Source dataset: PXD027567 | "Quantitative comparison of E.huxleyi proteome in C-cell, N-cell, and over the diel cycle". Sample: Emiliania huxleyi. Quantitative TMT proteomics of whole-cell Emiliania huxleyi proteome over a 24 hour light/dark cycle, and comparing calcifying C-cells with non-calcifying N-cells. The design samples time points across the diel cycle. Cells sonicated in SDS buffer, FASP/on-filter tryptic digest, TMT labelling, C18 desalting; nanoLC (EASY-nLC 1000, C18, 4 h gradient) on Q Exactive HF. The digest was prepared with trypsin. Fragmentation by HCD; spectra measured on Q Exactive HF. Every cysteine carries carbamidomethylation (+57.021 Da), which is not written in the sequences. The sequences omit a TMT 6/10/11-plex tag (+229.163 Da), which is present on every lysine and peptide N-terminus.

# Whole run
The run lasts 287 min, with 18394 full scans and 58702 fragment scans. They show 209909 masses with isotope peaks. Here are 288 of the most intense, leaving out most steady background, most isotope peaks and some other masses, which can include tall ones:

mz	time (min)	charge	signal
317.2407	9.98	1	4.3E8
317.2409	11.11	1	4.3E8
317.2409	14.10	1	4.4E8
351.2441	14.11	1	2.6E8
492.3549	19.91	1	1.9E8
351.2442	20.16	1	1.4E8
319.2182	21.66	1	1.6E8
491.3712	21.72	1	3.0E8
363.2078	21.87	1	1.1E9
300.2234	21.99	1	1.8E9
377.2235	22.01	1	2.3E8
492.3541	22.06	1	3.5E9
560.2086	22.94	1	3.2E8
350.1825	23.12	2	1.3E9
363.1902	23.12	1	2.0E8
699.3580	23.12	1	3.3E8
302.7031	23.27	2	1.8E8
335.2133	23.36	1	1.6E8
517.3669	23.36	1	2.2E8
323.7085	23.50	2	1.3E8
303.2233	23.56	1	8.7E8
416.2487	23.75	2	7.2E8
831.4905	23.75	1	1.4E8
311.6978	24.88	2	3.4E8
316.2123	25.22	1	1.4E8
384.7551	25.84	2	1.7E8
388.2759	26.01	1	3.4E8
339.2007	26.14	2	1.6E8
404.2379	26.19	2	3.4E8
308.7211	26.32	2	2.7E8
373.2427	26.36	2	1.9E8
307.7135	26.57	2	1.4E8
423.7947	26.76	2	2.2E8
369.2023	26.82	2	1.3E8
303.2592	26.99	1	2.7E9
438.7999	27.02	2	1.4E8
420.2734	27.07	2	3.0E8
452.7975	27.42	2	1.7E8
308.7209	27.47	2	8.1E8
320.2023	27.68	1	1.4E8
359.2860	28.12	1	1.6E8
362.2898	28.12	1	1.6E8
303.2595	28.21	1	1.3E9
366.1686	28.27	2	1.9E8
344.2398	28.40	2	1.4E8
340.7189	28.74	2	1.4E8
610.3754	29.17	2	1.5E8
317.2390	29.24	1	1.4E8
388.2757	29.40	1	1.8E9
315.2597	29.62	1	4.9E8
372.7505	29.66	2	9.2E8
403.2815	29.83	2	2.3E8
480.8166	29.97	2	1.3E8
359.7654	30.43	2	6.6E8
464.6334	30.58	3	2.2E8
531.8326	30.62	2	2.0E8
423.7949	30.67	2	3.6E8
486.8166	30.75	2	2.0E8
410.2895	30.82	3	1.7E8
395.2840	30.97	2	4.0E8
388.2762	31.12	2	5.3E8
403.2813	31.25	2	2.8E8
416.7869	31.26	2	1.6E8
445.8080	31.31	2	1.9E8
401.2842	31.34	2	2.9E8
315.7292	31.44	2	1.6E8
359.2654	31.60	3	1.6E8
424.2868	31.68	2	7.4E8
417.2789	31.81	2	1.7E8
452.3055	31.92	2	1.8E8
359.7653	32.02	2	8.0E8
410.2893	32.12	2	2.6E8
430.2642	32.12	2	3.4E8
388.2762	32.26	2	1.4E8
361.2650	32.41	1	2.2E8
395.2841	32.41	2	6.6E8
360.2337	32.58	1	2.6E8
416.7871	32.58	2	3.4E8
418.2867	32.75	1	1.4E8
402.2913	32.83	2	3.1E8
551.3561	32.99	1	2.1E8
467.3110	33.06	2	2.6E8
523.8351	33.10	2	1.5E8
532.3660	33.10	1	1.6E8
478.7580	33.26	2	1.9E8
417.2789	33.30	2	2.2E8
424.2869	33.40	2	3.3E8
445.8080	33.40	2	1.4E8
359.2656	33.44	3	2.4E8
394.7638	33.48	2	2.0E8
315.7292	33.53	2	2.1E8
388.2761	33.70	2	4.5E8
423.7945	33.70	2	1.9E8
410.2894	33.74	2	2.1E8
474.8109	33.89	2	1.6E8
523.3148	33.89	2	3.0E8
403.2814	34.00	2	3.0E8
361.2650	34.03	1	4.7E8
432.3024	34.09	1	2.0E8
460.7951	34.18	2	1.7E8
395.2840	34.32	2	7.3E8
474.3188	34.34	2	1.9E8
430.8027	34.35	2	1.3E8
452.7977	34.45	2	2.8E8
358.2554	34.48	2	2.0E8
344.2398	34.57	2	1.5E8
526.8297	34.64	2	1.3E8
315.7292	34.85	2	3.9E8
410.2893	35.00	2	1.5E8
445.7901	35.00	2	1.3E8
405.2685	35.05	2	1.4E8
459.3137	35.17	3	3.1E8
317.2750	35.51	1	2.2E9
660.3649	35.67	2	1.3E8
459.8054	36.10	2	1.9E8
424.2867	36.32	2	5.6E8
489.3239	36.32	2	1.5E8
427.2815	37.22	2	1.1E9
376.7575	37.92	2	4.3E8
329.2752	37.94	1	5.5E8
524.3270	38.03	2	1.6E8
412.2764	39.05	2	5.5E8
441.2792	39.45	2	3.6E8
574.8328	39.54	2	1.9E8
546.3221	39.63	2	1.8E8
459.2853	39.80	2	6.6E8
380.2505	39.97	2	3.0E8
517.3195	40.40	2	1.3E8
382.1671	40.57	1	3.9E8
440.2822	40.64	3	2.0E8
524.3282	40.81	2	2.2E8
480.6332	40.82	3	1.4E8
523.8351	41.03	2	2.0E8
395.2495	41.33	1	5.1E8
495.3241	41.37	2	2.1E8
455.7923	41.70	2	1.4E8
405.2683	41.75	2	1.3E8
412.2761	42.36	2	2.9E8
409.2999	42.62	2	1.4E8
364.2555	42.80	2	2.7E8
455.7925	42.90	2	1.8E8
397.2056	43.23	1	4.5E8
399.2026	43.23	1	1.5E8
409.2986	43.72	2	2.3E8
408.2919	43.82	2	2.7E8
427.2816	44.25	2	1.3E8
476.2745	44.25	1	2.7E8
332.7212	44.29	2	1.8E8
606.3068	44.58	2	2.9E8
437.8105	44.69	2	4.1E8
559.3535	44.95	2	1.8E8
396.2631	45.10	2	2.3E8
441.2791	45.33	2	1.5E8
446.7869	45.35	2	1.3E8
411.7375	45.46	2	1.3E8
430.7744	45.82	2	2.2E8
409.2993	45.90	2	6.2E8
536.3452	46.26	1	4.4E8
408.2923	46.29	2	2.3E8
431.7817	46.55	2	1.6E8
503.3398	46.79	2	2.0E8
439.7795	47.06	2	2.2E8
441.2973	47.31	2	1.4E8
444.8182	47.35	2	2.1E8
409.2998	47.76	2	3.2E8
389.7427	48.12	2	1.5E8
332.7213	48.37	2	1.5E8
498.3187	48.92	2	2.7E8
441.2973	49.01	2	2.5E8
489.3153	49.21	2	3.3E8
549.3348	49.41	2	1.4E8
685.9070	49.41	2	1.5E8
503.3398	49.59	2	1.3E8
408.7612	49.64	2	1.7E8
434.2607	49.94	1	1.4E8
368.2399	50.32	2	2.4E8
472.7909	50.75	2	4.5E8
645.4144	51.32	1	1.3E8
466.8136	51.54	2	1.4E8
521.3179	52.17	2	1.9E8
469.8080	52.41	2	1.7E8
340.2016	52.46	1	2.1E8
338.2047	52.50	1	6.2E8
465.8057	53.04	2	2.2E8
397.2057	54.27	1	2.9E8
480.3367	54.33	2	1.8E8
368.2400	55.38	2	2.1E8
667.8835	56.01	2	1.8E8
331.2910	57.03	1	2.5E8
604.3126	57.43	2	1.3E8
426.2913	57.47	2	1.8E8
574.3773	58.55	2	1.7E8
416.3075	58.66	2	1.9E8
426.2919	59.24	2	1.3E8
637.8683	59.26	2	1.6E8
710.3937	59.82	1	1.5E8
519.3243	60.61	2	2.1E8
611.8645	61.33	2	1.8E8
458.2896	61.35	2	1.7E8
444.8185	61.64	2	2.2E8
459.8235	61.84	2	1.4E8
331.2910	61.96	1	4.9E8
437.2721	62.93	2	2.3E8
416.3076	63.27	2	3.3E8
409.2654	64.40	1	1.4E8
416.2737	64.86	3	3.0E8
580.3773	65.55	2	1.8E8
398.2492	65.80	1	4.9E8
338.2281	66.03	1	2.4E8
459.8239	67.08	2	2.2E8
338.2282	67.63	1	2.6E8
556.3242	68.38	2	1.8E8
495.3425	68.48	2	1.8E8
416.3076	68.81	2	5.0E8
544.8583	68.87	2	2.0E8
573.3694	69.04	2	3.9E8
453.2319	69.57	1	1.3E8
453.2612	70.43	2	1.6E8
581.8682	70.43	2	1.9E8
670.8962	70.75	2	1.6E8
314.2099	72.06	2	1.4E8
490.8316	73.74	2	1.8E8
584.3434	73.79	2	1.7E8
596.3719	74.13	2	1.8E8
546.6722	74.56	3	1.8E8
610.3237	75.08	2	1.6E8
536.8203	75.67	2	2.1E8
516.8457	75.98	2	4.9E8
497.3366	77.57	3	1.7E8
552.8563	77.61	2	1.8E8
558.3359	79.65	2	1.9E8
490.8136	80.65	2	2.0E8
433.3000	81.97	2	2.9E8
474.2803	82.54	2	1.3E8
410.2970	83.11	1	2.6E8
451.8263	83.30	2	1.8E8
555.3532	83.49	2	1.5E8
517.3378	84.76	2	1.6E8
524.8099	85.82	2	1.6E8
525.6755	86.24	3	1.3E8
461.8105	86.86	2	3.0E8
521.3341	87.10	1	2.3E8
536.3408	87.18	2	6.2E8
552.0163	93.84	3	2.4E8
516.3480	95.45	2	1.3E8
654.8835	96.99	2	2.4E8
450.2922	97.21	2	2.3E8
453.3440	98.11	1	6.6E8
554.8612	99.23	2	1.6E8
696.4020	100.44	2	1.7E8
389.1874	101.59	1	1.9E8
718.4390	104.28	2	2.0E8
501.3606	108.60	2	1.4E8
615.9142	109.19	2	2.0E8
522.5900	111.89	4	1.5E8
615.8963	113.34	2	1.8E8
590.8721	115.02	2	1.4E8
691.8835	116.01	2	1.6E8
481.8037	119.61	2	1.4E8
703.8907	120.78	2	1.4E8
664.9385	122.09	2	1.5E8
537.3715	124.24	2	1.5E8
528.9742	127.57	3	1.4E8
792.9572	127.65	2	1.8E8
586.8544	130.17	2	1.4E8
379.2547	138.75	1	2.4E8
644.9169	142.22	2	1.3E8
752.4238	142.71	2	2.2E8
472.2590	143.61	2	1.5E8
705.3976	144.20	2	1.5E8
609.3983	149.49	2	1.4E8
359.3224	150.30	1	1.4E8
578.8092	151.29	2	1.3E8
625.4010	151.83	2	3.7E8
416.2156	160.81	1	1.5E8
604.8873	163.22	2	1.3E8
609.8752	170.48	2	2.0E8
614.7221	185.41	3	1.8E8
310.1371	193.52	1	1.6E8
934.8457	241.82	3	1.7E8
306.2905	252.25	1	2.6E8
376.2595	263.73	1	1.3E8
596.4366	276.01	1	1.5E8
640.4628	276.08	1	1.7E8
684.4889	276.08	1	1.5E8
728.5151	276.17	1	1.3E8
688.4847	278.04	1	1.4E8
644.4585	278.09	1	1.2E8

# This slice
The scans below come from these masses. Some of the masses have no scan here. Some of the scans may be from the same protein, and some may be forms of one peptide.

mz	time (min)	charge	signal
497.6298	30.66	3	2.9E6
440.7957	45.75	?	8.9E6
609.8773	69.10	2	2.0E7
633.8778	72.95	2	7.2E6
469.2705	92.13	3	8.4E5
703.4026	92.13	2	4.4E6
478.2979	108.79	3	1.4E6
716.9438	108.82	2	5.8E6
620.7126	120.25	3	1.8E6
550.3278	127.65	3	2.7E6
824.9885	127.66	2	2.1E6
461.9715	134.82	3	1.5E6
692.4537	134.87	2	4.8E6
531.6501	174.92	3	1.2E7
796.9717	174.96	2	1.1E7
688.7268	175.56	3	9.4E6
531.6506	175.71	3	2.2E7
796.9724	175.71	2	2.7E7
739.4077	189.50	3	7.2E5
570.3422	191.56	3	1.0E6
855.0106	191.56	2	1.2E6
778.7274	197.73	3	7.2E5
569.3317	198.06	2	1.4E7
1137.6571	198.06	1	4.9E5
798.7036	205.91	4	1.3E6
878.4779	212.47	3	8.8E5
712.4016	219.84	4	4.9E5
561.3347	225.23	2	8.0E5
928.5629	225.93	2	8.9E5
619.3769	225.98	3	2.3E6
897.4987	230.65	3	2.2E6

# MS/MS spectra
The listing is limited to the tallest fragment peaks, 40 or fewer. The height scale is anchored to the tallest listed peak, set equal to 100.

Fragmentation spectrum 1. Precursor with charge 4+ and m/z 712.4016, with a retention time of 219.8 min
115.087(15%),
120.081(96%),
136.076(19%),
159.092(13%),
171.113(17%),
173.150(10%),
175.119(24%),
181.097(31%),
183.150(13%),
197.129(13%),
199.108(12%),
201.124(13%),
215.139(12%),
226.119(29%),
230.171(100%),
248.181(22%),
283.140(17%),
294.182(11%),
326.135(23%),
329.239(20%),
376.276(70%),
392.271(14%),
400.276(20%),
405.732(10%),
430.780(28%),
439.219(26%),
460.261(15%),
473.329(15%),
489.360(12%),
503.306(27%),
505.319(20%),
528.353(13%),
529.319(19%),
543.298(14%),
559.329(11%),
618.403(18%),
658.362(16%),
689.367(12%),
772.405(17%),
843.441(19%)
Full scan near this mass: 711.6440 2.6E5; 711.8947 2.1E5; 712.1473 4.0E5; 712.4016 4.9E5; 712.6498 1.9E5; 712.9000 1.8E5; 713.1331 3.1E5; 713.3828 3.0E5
Match: VAEENAPTIVFIDEIDAVGTKR picked at isotope +1 (strong)
From: AAA+ ATPase domain-containing protein (EMIHUDRAFT_444500, R1EKB8)
Fragment annotation: 120.081 Imm-F, 175.119 y1, 230.171 whole tag, 283.140 int(NAP), 329.239 b1, 400.276 b2, 430.780 y6^2+, 529.319 b3, 658.362 b4, 772.405 b5, 843.441 b6

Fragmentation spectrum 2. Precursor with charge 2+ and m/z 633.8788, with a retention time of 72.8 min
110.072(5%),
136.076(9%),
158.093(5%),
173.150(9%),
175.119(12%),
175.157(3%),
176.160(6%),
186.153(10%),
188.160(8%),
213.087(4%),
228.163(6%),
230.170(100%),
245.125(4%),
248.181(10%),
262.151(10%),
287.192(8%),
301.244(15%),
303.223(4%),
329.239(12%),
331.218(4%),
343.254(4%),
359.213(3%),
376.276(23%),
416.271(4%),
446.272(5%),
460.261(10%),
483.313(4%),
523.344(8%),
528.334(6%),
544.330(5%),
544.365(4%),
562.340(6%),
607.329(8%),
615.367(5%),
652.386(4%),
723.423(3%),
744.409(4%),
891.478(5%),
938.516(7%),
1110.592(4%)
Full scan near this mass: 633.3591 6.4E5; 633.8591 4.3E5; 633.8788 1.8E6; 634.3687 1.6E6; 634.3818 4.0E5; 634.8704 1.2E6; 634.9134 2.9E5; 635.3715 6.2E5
Match: VSQAEFK (very strong)
From: AAA+ ATPase domain-containing protein (EMIHUDRAFT_444500, R1EKB8)
Fragment annotation: 230.170 whole tag, 301.244 a1, 329.239 b1, 376.276 y1, 416.271 b2, 523.344 y2, 544.330 b3, 615.367 b4, 652.386 y3, 723.423 y4, 744.409 b5, 891.478 b6, 938.516 y6

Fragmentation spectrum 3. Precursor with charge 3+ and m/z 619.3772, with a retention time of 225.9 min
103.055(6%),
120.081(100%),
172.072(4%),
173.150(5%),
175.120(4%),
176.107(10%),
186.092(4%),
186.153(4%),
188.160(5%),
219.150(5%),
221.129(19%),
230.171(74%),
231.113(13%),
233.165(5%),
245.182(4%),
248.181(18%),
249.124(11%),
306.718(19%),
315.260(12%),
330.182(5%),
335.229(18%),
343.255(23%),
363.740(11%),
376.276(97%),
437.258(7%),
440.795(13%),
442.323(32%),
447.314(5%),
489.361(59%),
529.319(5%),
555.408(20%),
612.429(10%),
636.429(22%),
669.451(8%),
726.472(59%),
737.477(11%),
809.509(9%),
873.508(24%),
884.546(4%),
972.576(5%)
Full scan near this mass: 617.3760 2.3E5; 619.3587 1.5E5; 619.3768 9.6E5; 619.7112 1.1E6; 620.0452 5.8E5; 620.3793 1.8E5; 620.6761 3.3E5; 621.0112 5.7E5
Match: IVIGGGM[+15.9949]VFTFLK (very strong)
From: Phosphoglycerate kinase (PGK_1, R1FZ52)
Fragment annotation: 120.081 Imm-F, 172.072 int(GGG), 221.129 int(FT-28), 230.171 whole tag, 231.113 int(FT-18), 245.182 y2^2+, 249.124 int(FT), 315.260 a1, 343.255 b1, 376.276 y1, 442.323 b2, 489.361 y2, 555.408 b3, 612.429 b4, 636.429 y3, 669.451 b5, 726.472 b6, 737.477 y4, 809.509 b7-64, 873.508 b7, 884.546 y5, 972.576 b8

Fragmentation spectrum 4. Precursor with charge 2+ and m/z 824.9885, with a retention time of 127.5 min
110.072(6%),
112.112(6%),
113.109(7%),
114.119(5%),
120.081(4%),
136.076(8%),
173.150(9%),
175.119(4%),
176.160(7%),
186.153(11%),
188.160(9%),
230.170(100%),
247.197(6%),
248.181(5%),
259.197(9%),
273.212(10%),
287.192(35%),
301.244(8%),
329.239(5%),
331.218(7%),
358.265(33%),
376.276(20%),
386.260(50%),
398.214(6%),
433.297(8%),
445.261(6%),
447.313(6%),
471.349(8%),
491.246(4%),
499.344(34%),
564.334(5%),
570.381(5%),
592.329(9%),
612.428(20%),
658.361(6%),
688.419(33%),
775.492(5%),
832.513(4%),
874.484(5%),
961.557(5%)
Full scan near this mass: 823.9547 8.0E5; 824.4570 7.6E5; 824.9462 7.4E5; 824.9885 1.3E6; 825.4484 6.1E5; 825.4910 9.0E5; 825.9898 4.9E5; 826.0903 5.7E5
Match: GVILYGEPGTGK (very strong)
From: AAA+ ATPase domain-containing protein (EMIHUDRAFT_444500, R1EKB8)
Fragment annotation: 136.076 Imm-Y, 230.170 whole tag, 259.197 a1, 287.192 b1, 358.265 a2, 376.276 y1, 386.260 b2, 433.297 y2, 471.349 a3, 499.344 b3, 612.428 b4, 688.419 y5, 775.492 b5, 832.513 b6, 874.484 y7, 961.557 b7

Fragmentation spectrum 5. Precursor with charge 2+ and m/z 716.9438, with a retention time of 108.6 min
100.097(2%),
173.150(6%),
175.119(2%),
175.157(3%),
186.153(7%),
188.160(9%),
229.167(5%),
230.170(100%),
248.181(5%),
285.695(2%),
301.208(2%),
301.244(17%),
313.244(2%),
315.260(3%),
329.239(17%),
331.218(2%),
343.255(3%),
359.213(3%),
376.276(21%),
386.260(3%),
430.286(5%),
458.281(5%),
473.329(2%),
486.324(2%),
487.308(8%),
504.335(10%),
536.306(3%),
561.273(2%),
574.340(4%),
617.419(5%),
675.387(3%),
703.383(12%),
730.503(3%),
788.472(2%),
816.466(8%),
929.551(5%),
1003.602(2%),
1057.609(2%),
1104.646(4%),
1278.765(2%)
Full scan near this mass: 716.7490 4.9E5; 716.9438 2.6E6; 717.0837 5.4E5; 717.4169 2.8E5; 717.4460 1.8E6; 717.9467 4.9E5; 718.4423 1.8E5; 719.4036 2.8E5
Match: VTGSELIQK (very strong)
From: AAA+ ATPase domain-containing protein (EMIHUDRAFT_444500, R1EKB8)
Fragment annotation: 230.170 whole tag, 301.244 a1, 329.239 b1, 376.276 y1, 430.286 b2, 486.324 y2-18, 487.308 b3, 504.335 y2, 574.340 b4, 617.419 y3, 675.387 a5, 703.383 b5, 730.503 y4, 788.472 a6, 816.466 b6, 929.551 b7, 1003.602 y7, 1057.609 b8, 1104.646 y8

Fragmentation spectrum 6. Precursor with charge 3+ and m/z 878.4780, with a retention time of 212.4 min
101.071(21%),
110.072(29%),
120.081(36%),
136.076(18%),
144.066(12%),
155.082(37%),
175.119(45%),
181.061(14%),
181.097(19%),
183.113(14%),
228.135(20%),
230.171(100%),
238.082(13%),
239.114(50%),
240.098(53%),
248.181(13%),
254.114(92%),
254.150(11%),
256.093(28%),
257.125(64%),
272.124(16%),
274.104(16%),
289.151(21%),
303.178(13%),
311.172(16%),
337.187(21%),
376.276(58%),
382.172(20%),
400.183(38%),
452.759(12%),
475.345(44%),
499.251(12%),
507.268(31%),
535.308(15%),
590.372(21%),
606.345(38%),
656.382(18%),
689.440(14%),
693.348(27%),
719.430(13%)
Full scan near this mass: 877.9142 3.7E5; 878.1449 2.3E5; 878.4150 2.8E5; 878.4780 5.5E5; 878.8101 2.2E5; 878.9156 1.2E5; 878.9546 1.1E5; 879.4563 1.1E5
Match: TM[+15.9949]LELLNQLDGFDAHVDVK picked at isotope +1 (weak)
From: AAA+ ATPase domain-containing protein (EMIHUDRAFT_444500, R1EKB8), if the peptide is right
Fragment annotation: 101.071 Imm-Q, 110.072 Imm-H, 120.081 Imm-F, 230.171 whole tag, 376.276 y1, 475.345 y2, 590.372 y3, 656.382 b4-64, 689.440 y4

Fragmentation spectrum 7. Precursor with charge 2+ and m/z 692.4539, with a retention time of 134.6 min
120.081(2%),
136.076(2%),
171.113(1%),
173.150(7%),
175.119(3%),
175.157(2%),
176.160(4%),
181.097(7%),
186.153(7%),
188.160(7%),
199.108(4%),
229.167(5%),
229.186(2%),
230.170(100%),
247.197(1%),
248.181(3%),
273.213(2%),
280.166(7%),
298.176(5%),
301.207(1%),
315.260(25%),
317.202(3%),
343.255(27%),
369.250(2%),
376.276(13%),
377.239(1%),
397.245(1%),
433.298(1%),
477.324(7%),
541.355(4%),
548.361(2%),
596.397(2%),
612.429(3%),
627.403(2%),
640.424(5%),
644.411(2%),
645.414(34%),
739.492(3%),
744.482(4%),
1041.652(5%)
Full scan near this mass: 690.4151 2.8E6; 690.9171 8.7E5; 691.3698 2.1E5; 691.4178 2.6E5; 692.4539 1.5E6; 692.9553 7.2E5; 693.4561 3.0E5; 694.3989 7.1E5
Match: LPTVVPATK (very strong)
From: AAA+ ATPase domain-containing protein (EMIHUDRAFT_444500, R1EKB8)
Fragment annotation: 171.113 int(PT-28), 181.097 int(PT-18), 199.108 int(PT), 230.170 whole tag, 280.166 int(PTV-18), 298.176 int(PTV), 315.260 a1, 343.255 b1, 376.276 y1, 397.245 int(PTVV), 477.324 y2, 541.355 b3, 548.361 y3, 612.429 a4, 627.403 y4-18, 640.424 b4, 645.414 y4, 739.492 b5, 744.482 y5, 1041.652 y8

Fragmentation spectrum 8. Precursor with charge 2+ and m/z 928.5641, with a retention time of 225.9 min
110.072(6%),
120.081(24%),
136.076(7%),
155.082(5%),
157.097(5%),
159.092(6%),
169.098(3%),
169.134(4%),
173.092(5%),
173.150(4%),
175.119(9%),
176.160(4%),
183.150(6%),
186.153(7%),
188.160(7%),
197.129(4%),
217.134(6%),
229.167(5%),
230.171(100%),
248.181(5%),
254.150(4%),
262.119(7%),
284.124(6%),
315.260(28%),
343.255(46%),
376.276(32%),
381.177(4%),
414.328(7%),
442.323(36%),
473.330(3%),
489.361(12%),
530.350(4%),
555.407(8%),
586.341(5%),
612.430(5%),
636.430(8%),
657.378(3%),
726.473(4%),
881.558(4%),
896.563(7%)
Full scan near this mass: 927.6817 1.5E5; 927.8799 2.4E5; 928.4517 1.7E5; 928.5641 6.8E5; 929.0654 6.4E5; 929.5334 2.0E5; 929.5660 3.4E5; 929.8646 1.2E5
Same neutral mass as scan 3, at another charge and at about the same time. Recurring here: that scan's b1, b2, b3, b4, b6, y1, y2 and y3.
Match: IVIGGGM[+15.9949]VFTFLK (very strong)
From: Phosphoglycerate kinase (PGK_1, R1FZ52)
Fragment annotation: 120.081 Imm-F, 230.171 whole tag, 315.260 a1, 343.255 b1, 376.276 y1, 414.328 a2, 442.323 b2, 489.361 y2, 555.407 b3, 612.430 b4, 636.430 y3, 726.473 b6, 896.563 parent-64^2+

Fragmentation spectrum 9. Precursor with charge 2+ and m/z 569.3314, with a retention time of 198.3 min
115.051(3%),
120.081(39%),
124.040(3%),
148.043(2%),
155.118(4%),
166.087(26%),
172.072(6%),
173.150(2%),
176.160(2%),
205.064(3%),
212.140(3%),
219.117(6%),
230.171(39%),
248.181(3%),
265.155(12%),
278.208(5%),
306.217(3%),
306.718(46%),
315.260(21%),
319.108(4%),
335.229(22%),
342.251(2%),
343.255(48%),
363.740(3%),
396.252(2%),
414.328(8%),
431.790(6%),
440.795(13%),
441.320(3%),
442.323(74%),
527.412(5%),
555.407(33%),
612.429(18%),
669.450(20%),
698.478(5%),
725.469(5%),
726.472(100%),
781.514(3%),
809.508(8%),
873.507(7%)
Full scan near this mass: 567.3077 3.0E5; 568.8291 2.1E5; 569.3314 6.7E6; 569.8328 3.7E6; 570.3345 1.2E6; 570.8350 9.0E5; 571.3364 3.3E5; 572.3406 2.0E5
Compared with scan 3, the neutral mass is about 718.46 Da lighter. The peaks in common include scan 3's b1, b2, b3, b4, b5, b6 and b7. Shifted by that mass: scan 3's y5 to 166.087 (y1 here).
Match: IVIGGGM[+15.9949]VF (very strong)
From: Phosphoglycerate kinase (PGK_1, R1FZ52)
Fragment annotation: 115.051 int(GG), 120.081 Imm-F, 166.087 y1, 172.072 int(GGG), 205.064 int(GM[+15.9949]), 230.171 whole tag, 265.155 y2, 315.260 a1, 319.108 int(GGGM[+15.9949]), 343.255 b1, 414.328 a2, 442.323 b2, 527.412 a3, 555.407 b3, 612.429 b4, 669.450 b5, 698.478 a6, 726.472 b6, 809.508 b7-64, 873.507 b7

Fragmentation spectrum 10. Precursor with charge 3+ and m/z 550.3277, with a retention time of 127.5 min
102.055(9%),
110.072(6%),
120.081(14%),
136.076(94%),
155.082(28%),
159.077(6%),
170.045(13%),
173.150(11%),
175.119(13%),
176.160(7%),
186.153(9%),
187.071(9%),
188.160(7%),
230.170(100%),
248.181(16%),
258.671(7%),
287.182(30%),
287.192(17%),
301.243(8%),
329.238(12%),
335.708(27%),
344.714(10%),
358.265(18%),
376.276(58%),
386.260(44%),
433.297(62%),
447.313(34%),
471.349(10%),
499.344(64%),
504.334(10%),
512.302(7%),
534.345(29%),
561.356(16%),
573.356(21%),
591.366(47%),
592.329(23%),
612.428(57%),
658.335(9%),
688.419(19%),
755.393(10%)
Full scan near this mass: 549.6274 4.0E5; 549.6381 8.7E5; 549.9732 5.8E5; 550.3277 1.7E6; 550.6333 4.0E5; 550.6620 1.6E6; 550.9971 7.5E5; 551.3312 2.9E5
Same neutral mass as scan 4, in a different charge state and at about the same time. Recurring here: scan 4's b1, b2, b3, b4, y1, y2 and y5.
Match: GVILYGEPGTGK (very strong)
From: AAA+ ATPase domain-containing protein (EMIHUDRAFT_444500, R1EKB8)
Fragment annotation: 102.055 Imm-E, 136.076 Imm-Y, 155.082 int(PG), 159.077 int(GT), 187.071 int(GE), 230.170 whole tag, 258.671 y3-18^2+, 287.182 y4-18^2+, 287.192 b1, 335.708 y5-18^2+, 344.714 y5^2+, 358.265 a2, 376.276 y1, 386.260 b2, 433.297 y2, 471.349 a3, 499.344 b3, 534.345 y3, 573.356 y4-18, 591.366 y4, 612.428 b4, 688.419 y5
Likely interfering peptide: TFNYAM[+15.9949]IGGAK (3+), giving 447.313 y2, 504.334 y3, 561.356 y4, 592.329 b3, 755.393 b4

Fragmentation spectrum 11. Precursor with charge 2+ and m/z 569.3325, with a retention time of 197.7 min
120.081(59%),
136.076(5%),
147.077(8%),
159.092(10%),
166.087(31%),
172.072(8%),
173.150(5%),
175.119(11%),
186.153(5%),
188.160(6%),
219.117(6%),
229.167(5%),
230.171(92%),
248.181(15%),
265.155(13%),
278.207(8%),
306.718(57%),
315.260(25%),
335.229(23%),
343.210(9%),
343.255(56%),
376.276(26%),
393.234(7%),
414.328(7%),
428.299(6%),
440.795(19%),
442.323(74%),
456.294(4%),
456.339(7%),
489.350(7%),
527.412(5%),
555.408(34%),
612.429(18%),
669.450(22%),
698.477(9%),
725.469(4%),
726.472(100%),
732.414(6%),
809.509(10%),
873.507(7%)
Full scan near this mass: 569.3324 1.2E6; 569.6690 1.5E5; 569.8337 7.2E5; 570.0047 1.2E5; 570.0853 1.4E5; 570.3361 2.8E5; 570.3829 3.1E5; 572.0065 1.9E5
The same precursor as scan 9. Recurring here: that scan's b2, b3, b4, b5, b6, b7, y1 and y2.
Match: IVIGGGM[+15.9949]VF (very strong)
From: Phosphoglycerate kinase (PGK_1, R1FZ52)
Fragment annotation: 120.081 Imm-F, 166.087 y1, 172.072 int(GGG), 230.171 whole tag, 265.155 y2, 315.260 a1, 343.255 b1, 414.328 a2, 442.323 b2, 527.412 a3, 555.408 b3, 612.429 b4, 669.450 b5, 698.477 a6, 726.472 b6, 809.509 b7-64, 873.507 b7

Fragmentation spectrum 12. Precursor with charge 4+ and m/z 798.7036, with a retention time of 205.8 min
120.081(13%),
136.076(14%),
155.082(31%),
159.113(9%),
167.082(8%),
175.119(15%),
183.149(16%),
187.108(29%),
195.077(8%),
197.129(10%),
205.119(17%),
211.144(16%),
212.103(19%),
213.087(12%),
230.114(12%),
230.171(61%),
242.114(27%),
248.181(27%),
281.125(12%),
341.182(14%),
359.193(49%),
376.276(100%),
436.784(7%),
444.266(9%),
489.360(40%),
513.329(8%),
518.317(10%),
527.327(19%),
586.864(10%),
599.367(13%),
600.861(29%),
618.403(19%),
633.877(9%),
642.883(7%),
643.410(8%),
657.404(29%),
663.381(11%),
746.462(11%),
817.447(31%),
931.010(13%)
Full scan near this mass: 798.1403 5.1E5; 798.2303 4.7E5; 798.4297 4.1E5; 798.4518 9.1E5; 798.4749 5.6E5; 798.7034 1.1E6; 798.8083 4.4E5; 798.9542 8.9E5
Match: VDKAPVESYADIGGLETQIQEIK picked at isotope +1 (strong)
From: AAA+ ATPase domain-containing protein (EMIHUDRAFT_444500, R1EKB8)
Fragment annotation: 136.076 Imm-Y, 230.171 whole tag, 376.276 y1, 436.784 b4^2+, 444.266 b2, 489.360 y2, 599.367 b7^2+, 618.403 y3, 633.877 b8-18^2+, 642.883 b8^2+, 746.462 y4, 817.447 b11^2+, 931.010 b14^2+

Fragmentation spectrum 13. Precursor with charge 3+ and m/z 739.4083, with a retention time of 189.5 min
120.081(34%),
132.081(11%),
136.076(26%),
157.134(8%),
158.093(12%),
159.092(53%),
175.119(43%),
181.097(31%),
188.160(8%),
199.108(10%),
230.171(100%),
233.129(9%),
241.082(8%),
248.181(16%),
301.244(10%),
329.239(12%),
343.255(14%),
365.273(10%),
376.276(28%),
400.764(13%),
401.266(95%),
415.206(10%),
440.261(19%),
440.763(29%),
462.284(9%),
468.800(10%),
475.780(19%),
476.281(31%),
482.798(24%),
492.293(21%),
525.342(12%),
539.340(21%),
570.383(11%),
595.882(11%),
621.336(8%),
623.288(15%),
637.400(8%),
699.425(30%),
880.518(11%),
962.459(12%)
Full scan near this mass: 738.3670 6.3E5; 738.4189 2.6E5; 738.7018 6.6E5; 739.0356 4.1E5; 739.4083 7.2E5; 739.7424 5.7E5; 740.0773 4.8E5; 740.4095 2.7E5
Match: VKDYLLM[+15.9949]EEEFVAR (very strong)
From: AAA+ ATPase domain-containing protein (EMIHUDRAFT_444500, R1EKB8)
Fragment annotation: 120.081 Imm-F, 136.076 Imm-Y, 158.093 y1-17, 175.119 y1, 230.171 whole tag, 301.244 a1, 329.239 b1, 401.266 b3^2+, 482.798 b4^2+, 492.293 y4, 539.340 b5^2+, 595.882 b6^2+, 621.336 y5, 962.459 y8-64

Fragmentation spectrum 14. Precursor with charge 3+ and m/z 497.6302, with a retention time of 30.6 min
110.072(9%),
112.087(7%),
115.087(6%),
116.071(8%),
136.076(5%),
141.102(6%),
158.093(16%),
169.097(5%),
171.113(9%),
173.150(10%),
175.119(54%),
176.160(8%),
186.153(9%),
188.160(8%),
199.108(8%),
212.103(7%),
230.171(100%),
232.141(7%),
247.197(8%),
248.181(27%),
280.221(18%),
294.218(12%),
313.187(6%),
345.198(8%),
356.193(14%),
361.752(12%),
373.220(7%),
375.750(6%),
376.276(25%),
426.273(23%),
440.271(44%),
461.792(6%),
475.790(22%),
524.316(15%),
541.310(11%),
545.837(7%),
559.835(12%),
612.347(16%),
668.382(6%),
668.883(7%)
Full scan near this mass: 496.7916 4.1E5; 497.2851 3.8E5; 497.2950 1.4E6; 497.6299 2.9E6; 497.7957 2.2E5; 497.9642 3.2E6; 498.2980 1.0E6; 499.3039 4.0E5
Match: KYEAPAPTR (very strong)
From: AAA+ ATPase domain-containing protein (EMIHUDRAFT_444500, R1EKB8)
Fragment annotation: 112.087 Imm-R-17, 136.076 Imm-Y, 158.093 y1-17, 175.119 y1, 230.171 whole tag, 294.218 b1^2+, 356.193 y3-17, 373.220 y3, 375.750 b2^2+, 440.271 b3^2+, 475.790 b4^2+, 524.316 b5^2+, 541.310 y5, 559.835 b6^2+, 612.347 y6

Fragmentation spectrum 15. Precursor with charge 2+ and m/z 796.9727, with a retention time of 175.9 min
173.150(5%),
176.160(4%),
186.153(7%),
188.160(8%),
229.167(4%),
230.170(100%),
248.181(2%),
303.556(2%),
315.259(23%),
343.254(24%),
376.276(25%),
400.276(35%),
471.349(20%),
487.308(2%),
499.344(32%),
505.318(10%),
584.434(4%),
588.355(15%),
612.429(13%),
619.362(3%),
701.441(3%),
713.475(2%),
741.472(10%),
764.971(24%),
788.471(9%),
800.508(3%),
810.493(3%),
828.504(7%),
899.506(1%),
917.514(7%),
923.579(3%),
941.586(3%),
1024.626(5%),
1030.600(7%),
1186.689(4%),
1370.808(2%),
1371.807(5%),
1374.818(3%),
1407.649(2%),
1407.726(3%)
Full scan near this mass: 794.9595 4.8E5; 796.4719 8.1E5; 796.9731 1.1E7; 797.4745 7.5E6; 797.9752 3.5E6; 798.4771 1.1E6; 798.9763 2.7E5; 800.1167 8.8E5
Match: IGVIESLM[+15.9949]EK (very strong)
From: Phosphoglycerate kinase (PGK_1, R1FZ52)
Fragment annotation: 230.170 whole tag, 315.259 a1, 343.254 b1, 376.276 y1, 400.276 b2, 471.349 a3, 487.308 y2-18, 499.344 b3, 505.318 y2, 584.434 a4, 588.355 y3-64, 612.429 b4, 701.441 y4-64, 713.475 a5, 741.472 b5, 764.971 parent-64^2+, 788.471 y5-64, 800.508 a6, 810.493 b6-18, 828.504 b6, 917.514 y6-64, 923.579 b7-18, 941.586 b7, 1024.626 b8-64, 1030.600 y7-64, 1186.689 y9-64

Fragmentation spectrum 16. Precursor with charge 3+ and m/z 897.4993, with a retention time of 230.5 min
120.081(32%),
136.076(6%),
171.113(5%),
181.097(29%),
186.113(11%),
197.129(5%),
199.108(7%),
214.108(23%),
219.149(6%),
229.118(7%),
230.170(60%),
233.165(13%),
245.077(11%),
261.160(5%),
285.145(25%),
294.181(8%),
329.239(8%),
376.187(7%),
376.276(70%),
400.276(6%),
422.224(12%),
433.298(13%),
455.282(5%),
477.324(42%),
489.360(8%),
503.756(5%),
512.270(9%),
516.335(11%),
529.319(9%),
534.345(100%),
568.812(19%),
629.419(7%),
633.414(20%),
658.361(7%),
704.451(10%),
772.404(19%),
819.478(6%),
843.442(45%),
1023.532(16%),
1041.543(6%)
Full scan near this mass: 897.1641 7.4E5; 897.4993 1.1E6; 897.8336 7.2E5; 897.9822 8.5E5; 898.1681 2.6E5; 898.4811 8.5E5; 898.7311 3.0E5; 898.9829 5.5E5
Match: VAEENAPTIVFIDEIDAVGTK picked at isotope +1 (very strong)
From: AAA+ ATPase domain-containing protein (EMIHUDRAFT_444500, R1EKB8)
Fragment annotation: 120.081 Imm-F, 171.113 int(AV), 181.097 int(PT-18), 199.108 int(PT), 229.118 int(ID), 230.170 whole tag, 233.165 int(FI-28), 245.077 int(DE), 261.160 int(FI), 329.239 b1, 376.187 int(FID), 376.276 y1, 400.276 b2, 477.324 y2, 516.335 y3-18, 529.319 b3, 534.345 y3, 633.414 y4, 658.361 b4, 704.451 y5, 772.404 b5, 819.478 y6, 843.442 b6, 1023.532 b8-18, 1041.543 b8

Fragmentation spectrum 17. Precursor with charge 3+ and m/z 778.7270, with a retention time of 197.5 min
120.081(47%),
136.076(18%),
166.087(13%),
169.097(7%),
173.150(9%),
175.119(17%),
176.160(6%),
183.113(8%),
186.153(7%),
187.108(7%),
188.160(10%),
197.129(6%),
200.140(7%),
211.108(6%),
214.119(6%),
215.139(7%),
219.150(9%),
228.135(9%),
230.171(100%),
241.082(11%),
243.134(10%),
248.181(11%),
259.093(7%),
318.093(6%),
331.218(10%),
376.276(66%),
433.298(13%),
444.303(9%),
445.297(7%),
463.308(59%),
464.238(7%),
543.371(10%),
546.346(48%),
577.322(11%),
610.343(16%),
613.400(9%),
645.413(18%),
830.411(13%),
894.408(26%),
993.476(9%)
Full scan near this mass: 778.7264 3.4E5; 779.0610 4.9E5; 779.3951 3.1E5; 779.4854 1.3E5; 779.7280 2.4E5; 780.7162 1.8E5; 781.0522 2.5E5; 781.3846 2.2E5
Match: M[+15.9949]SLSDDVNLEEFVM[+15.9949]SK (strong)
From: AAA+ ATPase domain-containing protein (EMIHUDRAFT_444500, R1EKB8)
Fragment annotation: 120.081 Imm-F, 230.171 whole tag, 318.093 int(SDD), 376.276 y1, 445.297 y2-18, 463.308 y2, 464.238 b2, 546.346 y3-64, 577.322 b3, 610.343 y3, 645.413 y4-64, 830.411 b6-64, 894.408 b6, 993.476 b7

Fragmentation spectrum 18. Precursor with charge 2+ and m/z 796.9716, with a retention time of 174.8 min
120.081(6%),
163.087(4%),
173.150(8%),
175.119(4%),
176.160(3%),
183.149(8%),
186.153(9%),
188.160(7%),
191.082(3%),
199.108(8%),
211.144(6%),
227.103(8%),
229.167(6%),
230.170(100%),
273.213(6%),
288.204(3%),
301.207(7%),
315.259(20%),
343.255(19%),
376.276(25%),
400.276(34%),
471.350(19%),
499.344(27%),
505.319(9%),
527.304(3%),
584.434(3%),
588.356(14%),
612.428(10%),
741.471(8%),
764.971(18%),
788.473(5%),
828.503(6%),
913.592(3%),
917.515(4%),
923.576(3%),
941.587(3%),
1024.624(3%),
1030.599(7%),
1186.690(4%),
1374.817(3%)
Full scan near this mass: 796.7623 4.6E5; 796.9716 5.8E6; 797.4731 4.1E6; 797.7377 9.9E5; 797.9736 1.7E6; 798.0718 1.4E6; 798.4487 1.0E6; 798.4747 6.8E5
Same precursor as scan 15. Recurring here: scan 15's b2, b3, b4, b5, b6, b7, y1 and y2.
Match: IGVIESLM[+15.9949]EK (very strong)
From: Phosphoglycerate kinase (PGK_1, R1FZ52)
Fragment annotation: 230.170 whole tag, 315.259 a1, 343.255 b1, 376.276 y1, 400.276 b2, 471.350 a3, 499.344 b3, 505.319 y2, 584.434 a4, 588.356 y3-64, 612.428 b4, 741.471 b5, 764.971 parent-64^2+, 788.473 y5-64, 828.503 b6, 913.592 a7, 917.515 y6-64, 923.576 b7-18, 941.587 b7, 1024.624 b8-64, 1030.599 y7-64, 1186.690 y9-64

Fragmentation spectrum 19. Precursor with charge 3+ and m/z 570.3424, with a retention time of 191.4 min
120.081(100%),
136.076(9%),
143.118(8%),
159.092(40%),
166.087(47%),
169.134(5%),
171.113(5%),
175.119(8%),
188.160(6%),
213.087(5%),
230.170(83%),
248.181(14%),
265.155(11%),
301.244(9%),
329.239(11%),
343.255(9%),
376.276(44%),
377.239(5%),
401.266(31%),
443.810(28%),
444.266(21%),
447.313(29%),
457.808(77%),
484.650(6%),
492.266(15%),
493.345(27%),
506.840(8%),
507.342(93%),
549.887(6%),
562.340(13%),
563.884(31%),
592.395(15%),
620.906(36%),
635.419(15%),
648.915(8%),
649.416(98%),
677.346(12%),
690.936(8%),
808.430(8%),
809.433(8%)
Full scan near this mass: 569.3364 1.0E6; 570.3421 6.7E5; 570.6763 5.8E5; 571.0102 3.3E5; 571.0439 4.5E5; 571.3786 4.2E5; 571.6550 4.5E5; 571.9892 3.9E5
Match: VDKIVIGGGM[+15.9949]VF (very strong)
From: Phosphoglycerate kinase (PGK_1, R1FZ52)
Fragment annotation: 120.081 Imm-F, 143.118 int(IG-28), 166.087 y1, 171.113 int(IG), 230.170 whole tag, 265.155 y2, 301.244 a1, 329.239 b1, 401.266 b3^2+, 444.266 b2, 457.808 b4^2+, 507.342 b5^2+, 563.884 b6^2+, 592.395 b7^2+, 620.906 b8^2+, 649.416 b9^2+

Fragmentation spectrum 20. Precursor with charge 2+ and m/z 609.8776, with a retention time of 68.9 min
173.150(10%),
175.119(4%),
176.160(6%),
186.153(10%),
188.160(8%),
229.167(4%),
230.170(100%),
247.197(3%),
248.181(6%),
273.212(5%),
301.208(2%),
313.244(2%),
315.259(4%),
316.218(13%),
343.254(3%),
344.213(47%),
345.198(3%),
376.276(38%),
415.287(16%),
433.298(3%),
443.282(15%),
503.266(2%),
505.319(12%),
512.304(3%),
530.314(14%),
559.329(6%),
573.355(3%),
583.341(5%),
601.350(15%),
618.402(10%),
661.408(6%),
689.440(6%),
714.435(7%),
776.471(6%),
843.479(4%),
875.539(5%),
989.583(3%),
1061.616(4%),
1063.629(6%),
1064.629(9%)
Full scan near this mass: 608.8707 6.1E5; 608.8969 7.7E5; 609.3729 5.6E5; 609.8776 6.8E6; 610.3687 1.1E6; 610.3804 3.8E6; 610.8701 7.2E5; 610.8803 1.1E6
Match: NVGTLEK (very weak) or NGVTLEK (very weak)
Two adjacent residues could be the other way round.
Fragment annotation, assuming the first: 230.170 whole tag, 316.218 a1, 344.213 b1, 376.276 y1, 415.287 a2, 443.282 b2, 505.319 y2, 573.355 a4, 583.341 b4-18, 601.350 b4, 618.402 y3, 714.435 b5, 776.471 y5, 843.479 b6, 875.539 y6

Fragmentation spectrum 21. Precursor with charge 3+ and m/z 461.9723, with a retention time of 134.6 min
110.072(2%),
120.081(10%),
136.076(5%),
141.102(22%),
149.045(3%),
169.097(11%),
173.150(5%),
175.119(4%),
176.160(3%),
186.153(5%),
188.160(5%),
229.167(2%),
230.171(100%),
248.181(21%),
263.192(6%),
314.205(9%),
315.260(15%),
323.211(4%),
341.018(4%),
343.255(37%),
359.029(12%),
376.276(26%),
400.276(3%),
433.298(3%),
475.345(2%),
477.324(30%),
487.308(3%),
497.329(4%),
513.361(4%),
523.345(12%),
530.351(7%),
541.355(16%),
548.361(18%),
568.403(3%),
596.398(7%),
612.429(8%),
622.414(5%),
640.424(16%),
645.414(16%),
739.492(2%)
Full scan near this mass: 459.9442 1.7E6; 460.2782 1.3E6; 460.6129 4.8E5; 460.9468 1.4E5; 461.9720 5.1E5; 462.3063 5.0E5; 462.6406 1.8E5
The same neutral mass as scan 7, in a different charge state and at about the same time. Recurring here: that scan's b1, b3, b4, b5, y1, y2, y3 and y4.
Match: LPTVVPATK (very strong)
From: AAA+ ATPase domain-containing protein (EMIHUDRAFT_444500, R1EKB8)
Fragment annotation: 141.102 int(PA-28), 169.097 int(PA), 230.171 whole tag, 314.205 y4-18^2+, 315.260 a1, 323.211 y4^2+, 343.255 b1, 376.276 y1, 477.324 y2, 513.361 a3, 523.345 b3-18, 530.351 y3-18, 541.355 b3, 548.361 y3, 612.429 a4, 622.414 b4-18, 640.424 b4, 645.414 y4, 739.492 b5

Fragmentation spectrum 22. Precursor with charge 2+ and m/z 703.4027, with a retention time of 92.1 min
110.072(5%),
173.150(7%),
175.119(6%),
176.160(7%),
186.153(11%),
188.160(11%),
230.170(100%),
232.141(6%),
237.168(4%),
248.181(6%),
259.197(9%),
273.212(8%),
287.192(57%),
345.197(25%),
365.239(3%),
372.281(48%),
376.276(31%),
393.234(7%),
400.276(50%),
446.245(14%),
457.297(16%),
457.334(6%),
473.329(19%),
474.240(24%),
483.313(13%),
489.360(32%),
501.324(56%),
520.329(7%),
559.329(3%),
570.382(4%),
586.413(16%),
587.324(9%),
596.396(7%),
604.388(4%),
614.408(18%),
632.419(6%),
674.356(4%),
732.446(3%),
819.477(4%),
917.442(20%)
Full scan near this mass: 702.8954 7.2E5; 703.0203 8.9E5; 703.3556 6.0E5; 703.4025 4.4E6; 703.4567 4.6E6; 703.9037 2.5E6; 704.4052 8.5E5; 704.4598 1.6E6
Match: DELSGADIK (very strong)
From: AAA+ ATPase domain-containing protein (EMIHUDRAFT_444500, R1EKB8)
Fragment annotation: 230.170 whole tag, 345.197 b1, 376.276 y1, 446.245 a2, 474.240 b2, 489.360 y2, 559.329 a3, 587.324 b3, 604.388 y3, 674.356 b4, 732.446 y5, 819.477 y6, 917.442 b7

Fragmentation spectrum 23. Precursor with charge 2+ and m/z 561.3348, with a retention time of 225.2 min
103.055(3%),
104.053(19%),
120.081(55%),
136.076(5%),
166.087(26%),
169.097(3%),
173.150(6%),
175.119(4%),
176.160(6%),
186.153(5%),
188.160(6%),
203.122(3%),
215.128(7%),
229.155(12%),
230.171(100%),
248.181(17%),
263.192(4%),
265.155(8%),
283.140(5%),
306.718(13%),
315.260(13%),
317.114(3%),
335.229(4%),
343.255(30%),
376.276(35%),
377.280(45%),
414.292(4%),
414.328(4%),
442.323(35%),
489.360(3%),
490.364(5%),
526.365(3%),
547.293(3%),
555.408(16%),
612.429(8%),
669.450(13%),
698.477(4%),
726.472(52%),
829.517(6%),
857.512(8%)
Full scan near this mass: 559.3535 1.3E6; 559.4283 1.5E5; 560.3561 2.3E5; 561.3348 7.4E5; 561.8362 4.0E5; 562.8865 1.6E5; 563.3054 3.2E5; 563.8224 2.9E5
Compared with scan 9, this peptide measures about 15.99 Da lighter. The peaks in common include scan 9's b1, b2, b3, b4, b5, b6, y1 and y2. Moved by the same mass: that scan's b7 to 857.512.
Match: IVIGGGMVF (very strong)
From: Phosphoglycerate kinase (PGK_1, R1FZ52)
Fragment annotation: 104.053 Imm-M, 120.081 Imm-F, 166.087 y1, 230.171 whole tag, 265.155 y2, 315.260 a1, 343.255 b1, 414.328 a2, 442.323 b2, 555.408 b3, 612.429 b4, 669.450 b5, 698.477 a6, 726.472 b6, 829.517 a7, 857.512 b7

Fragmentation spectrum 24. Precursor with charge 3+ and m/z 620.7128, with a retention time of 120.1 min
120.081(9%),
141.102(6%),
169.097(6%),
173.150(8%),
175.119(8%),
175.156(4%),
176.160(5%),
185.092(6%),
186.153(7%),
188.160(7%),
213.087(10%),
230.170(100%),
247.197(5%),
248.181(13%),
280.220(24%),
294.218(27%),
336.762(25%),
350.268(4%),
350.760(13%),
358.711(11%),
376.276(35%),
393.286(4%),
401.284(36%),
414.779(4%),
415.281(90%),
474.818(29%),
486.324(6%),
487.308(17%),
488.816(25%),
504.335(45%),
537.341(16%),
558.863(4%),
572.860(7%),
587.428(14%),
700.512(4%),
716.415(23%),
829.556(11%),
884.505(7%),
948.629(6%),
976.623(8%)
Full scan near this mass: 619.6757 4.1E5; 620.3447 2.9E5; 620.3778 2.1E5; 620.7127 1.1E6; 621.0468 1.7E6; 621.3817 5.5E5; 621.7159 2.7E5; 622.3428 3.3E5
Match: KIEFPAPDQK (very strong)
From: AAA+ ATPase domain-containing protein (EMIHUDRAFT_444500, R1EKB8)
Fragment annotation: 120.081 Imm-F, 141.102 int(PA-28), 169.097 int(PA), 185.092 int(PD-28), 213.087 int(PD), 230.170 whole tag, 294.218 b1^2+, 350.760 b2^2+, 358.711 y4^2+, 376.276 y1, 415.281 b3^2+, 486.324 y2-18, 487.308 y2-17, 488.816 b4^2+, 504.335 y2, 537.341 b5^2+, 572.860 b6^2+, 587.428 b1, 700.512 b2, 716.415 y4, 829.556 b3, 884.505 y6, 948.629 a4, 976.623 b4

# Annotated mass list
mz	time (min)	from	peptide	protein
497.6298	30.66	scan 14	KYEAPAPTR	AAA+ ATPase domain-containing protein (R1EKB8)
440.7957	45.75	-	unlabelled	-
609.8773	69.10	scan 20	NVGTLEK (only a guess)	-
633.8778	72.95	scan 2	VSQAEFK	AAA+ ATPase domain-containing protein (R1EKB8)
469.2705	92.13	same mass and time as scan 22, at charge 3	DELSGADIK	AAA+ ATPase domain-containing protein (R1EKB8)
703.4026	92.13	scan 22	DELSGADIK	AAA+ ATPase domain-containing protein (R1EKB8)
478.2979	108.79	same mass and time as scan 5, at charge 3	VTGSELIQK	AAA+ ATPase domain-containing protein (R1EKB8)
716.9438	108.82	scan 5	VTGSELIQK	AAA+ ATPase domain-containing protein (R1EKB8)
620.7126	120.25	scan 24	KIEFPAPDQK	AAA+ ATPase domain-containing protein (R1EKB8)
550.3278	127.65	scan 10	GVILYGEPGTGK	AAA+ ATPase domain-containing protein (R1EKB8)
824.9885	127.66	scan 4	GVILYGEPGTGK	AAA+ ATPase domain-containing protein (R1EKB8)
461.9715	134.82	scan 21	LPTVVPATK	AAA+ ATPase domain-containing protein (R1EKB8)
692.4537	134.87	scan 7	LPTVVPATK	AAA+ ATPase domain-containing protein (R1EKB8)
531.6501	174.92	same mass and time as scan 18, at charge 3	IGVIESLM[+15.9949]EK	Phosphoglycerate kinase (R1FZ52)
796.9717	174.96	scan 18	IGVIESLM[+15.9949]EK	Phosphoglycerate kinase (R1FZ52)
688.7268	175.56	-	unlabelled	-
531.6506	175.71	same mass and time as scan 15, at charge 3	IGVIESLM[+15.9949]EK	Phosphoglycerate kinase (R1FZ52)
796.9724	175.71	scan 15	IGVIESLM[+15.9949]EK	Phosphoglycerate kinase (R1FZ52)
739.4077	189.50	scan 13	VKDYLLM[+15.9949]EEEFVAR	AAA+ ATPase domain-containing protein (R1EKB8)
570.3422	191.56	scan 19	VDKIVIGGGM[+15.9949]VF	Phosphoglycerate kinase (R1FZ52)
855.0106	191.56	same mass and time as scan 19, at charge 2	VDKIVIGGGM[+15.9949]VF	Phosphoglycerate kinase (R1FZ52)
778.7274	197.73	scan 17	M[+15.9949]SLSDDVNLEEFVM[+15.9949]SK	AAA+ ATPase domain-containing protein (R1EKB8)
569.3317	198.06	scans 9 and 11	IVIGGGM[+15.9949]VF	Phosphoglycerate kinase (R1FZ52)
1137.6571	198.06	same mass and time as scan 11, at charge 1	IVIGGGM[+15.9949]VF	Phosphoglycerate kinase (R1FZ52)
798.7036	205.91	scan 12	VDKAPVESYADIGGLETQIQEIK picked at isotope +1	AAA+ ATPase domain-containing protein (R1EKB8)
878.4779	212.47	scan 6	TM[+15.9949]LELLNQLDGFDAHVDVK picked at isotope +1 (uncertain)	AAA+ ATPase domain-containing protein (R1EKB8), if the peptide is right
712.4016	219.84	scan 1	VAEENAPTIVFIDEIDAVGTKR picked at isotope +1	AAA+ ATPase domain-containing protein (R1EKB8)
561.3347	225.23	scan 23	IVIGGGMVF	Phosphoglycerate kinase (R1FZ52)
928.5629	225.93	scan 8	IVIGGGM[+15.9949]VFTFLK	Phosphoglycerate kinase (R1FZ52)
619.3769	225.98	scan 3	IVIGGGM[+15.9949]VFTFLK	Phosphoglycerate kinase (R1FZ52)
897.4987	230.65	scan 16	VAEENAPTIVFIDEIDAVGTK picked at isotope +1	AAA+ ATPase domain-containing protein (R1EKB8)

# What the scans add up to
- Scans 1, 2, 4, 5, 7, 10, 12, 13, 14, 16, 17, 21, 22 and 24: 12 peptides of AAA+ ATPase domain-containing protein (EMIHUDRAFT_444500, R1EKB8). These scans cover residues 25-33, 50-58, 69-82, 177-199, 222-233, 251-259, 274-295, 351-360, 373-397 and 415-421 of its 441 residues. Scan 6 may belong here too.
- Scans 3, 8, 9, 11, 15, 18, 19 and 23: 4 peptides of Phosphoglycerate kinase (PGK_1, R1FZ52). These scans cover residues 242-267 of its 269 residues.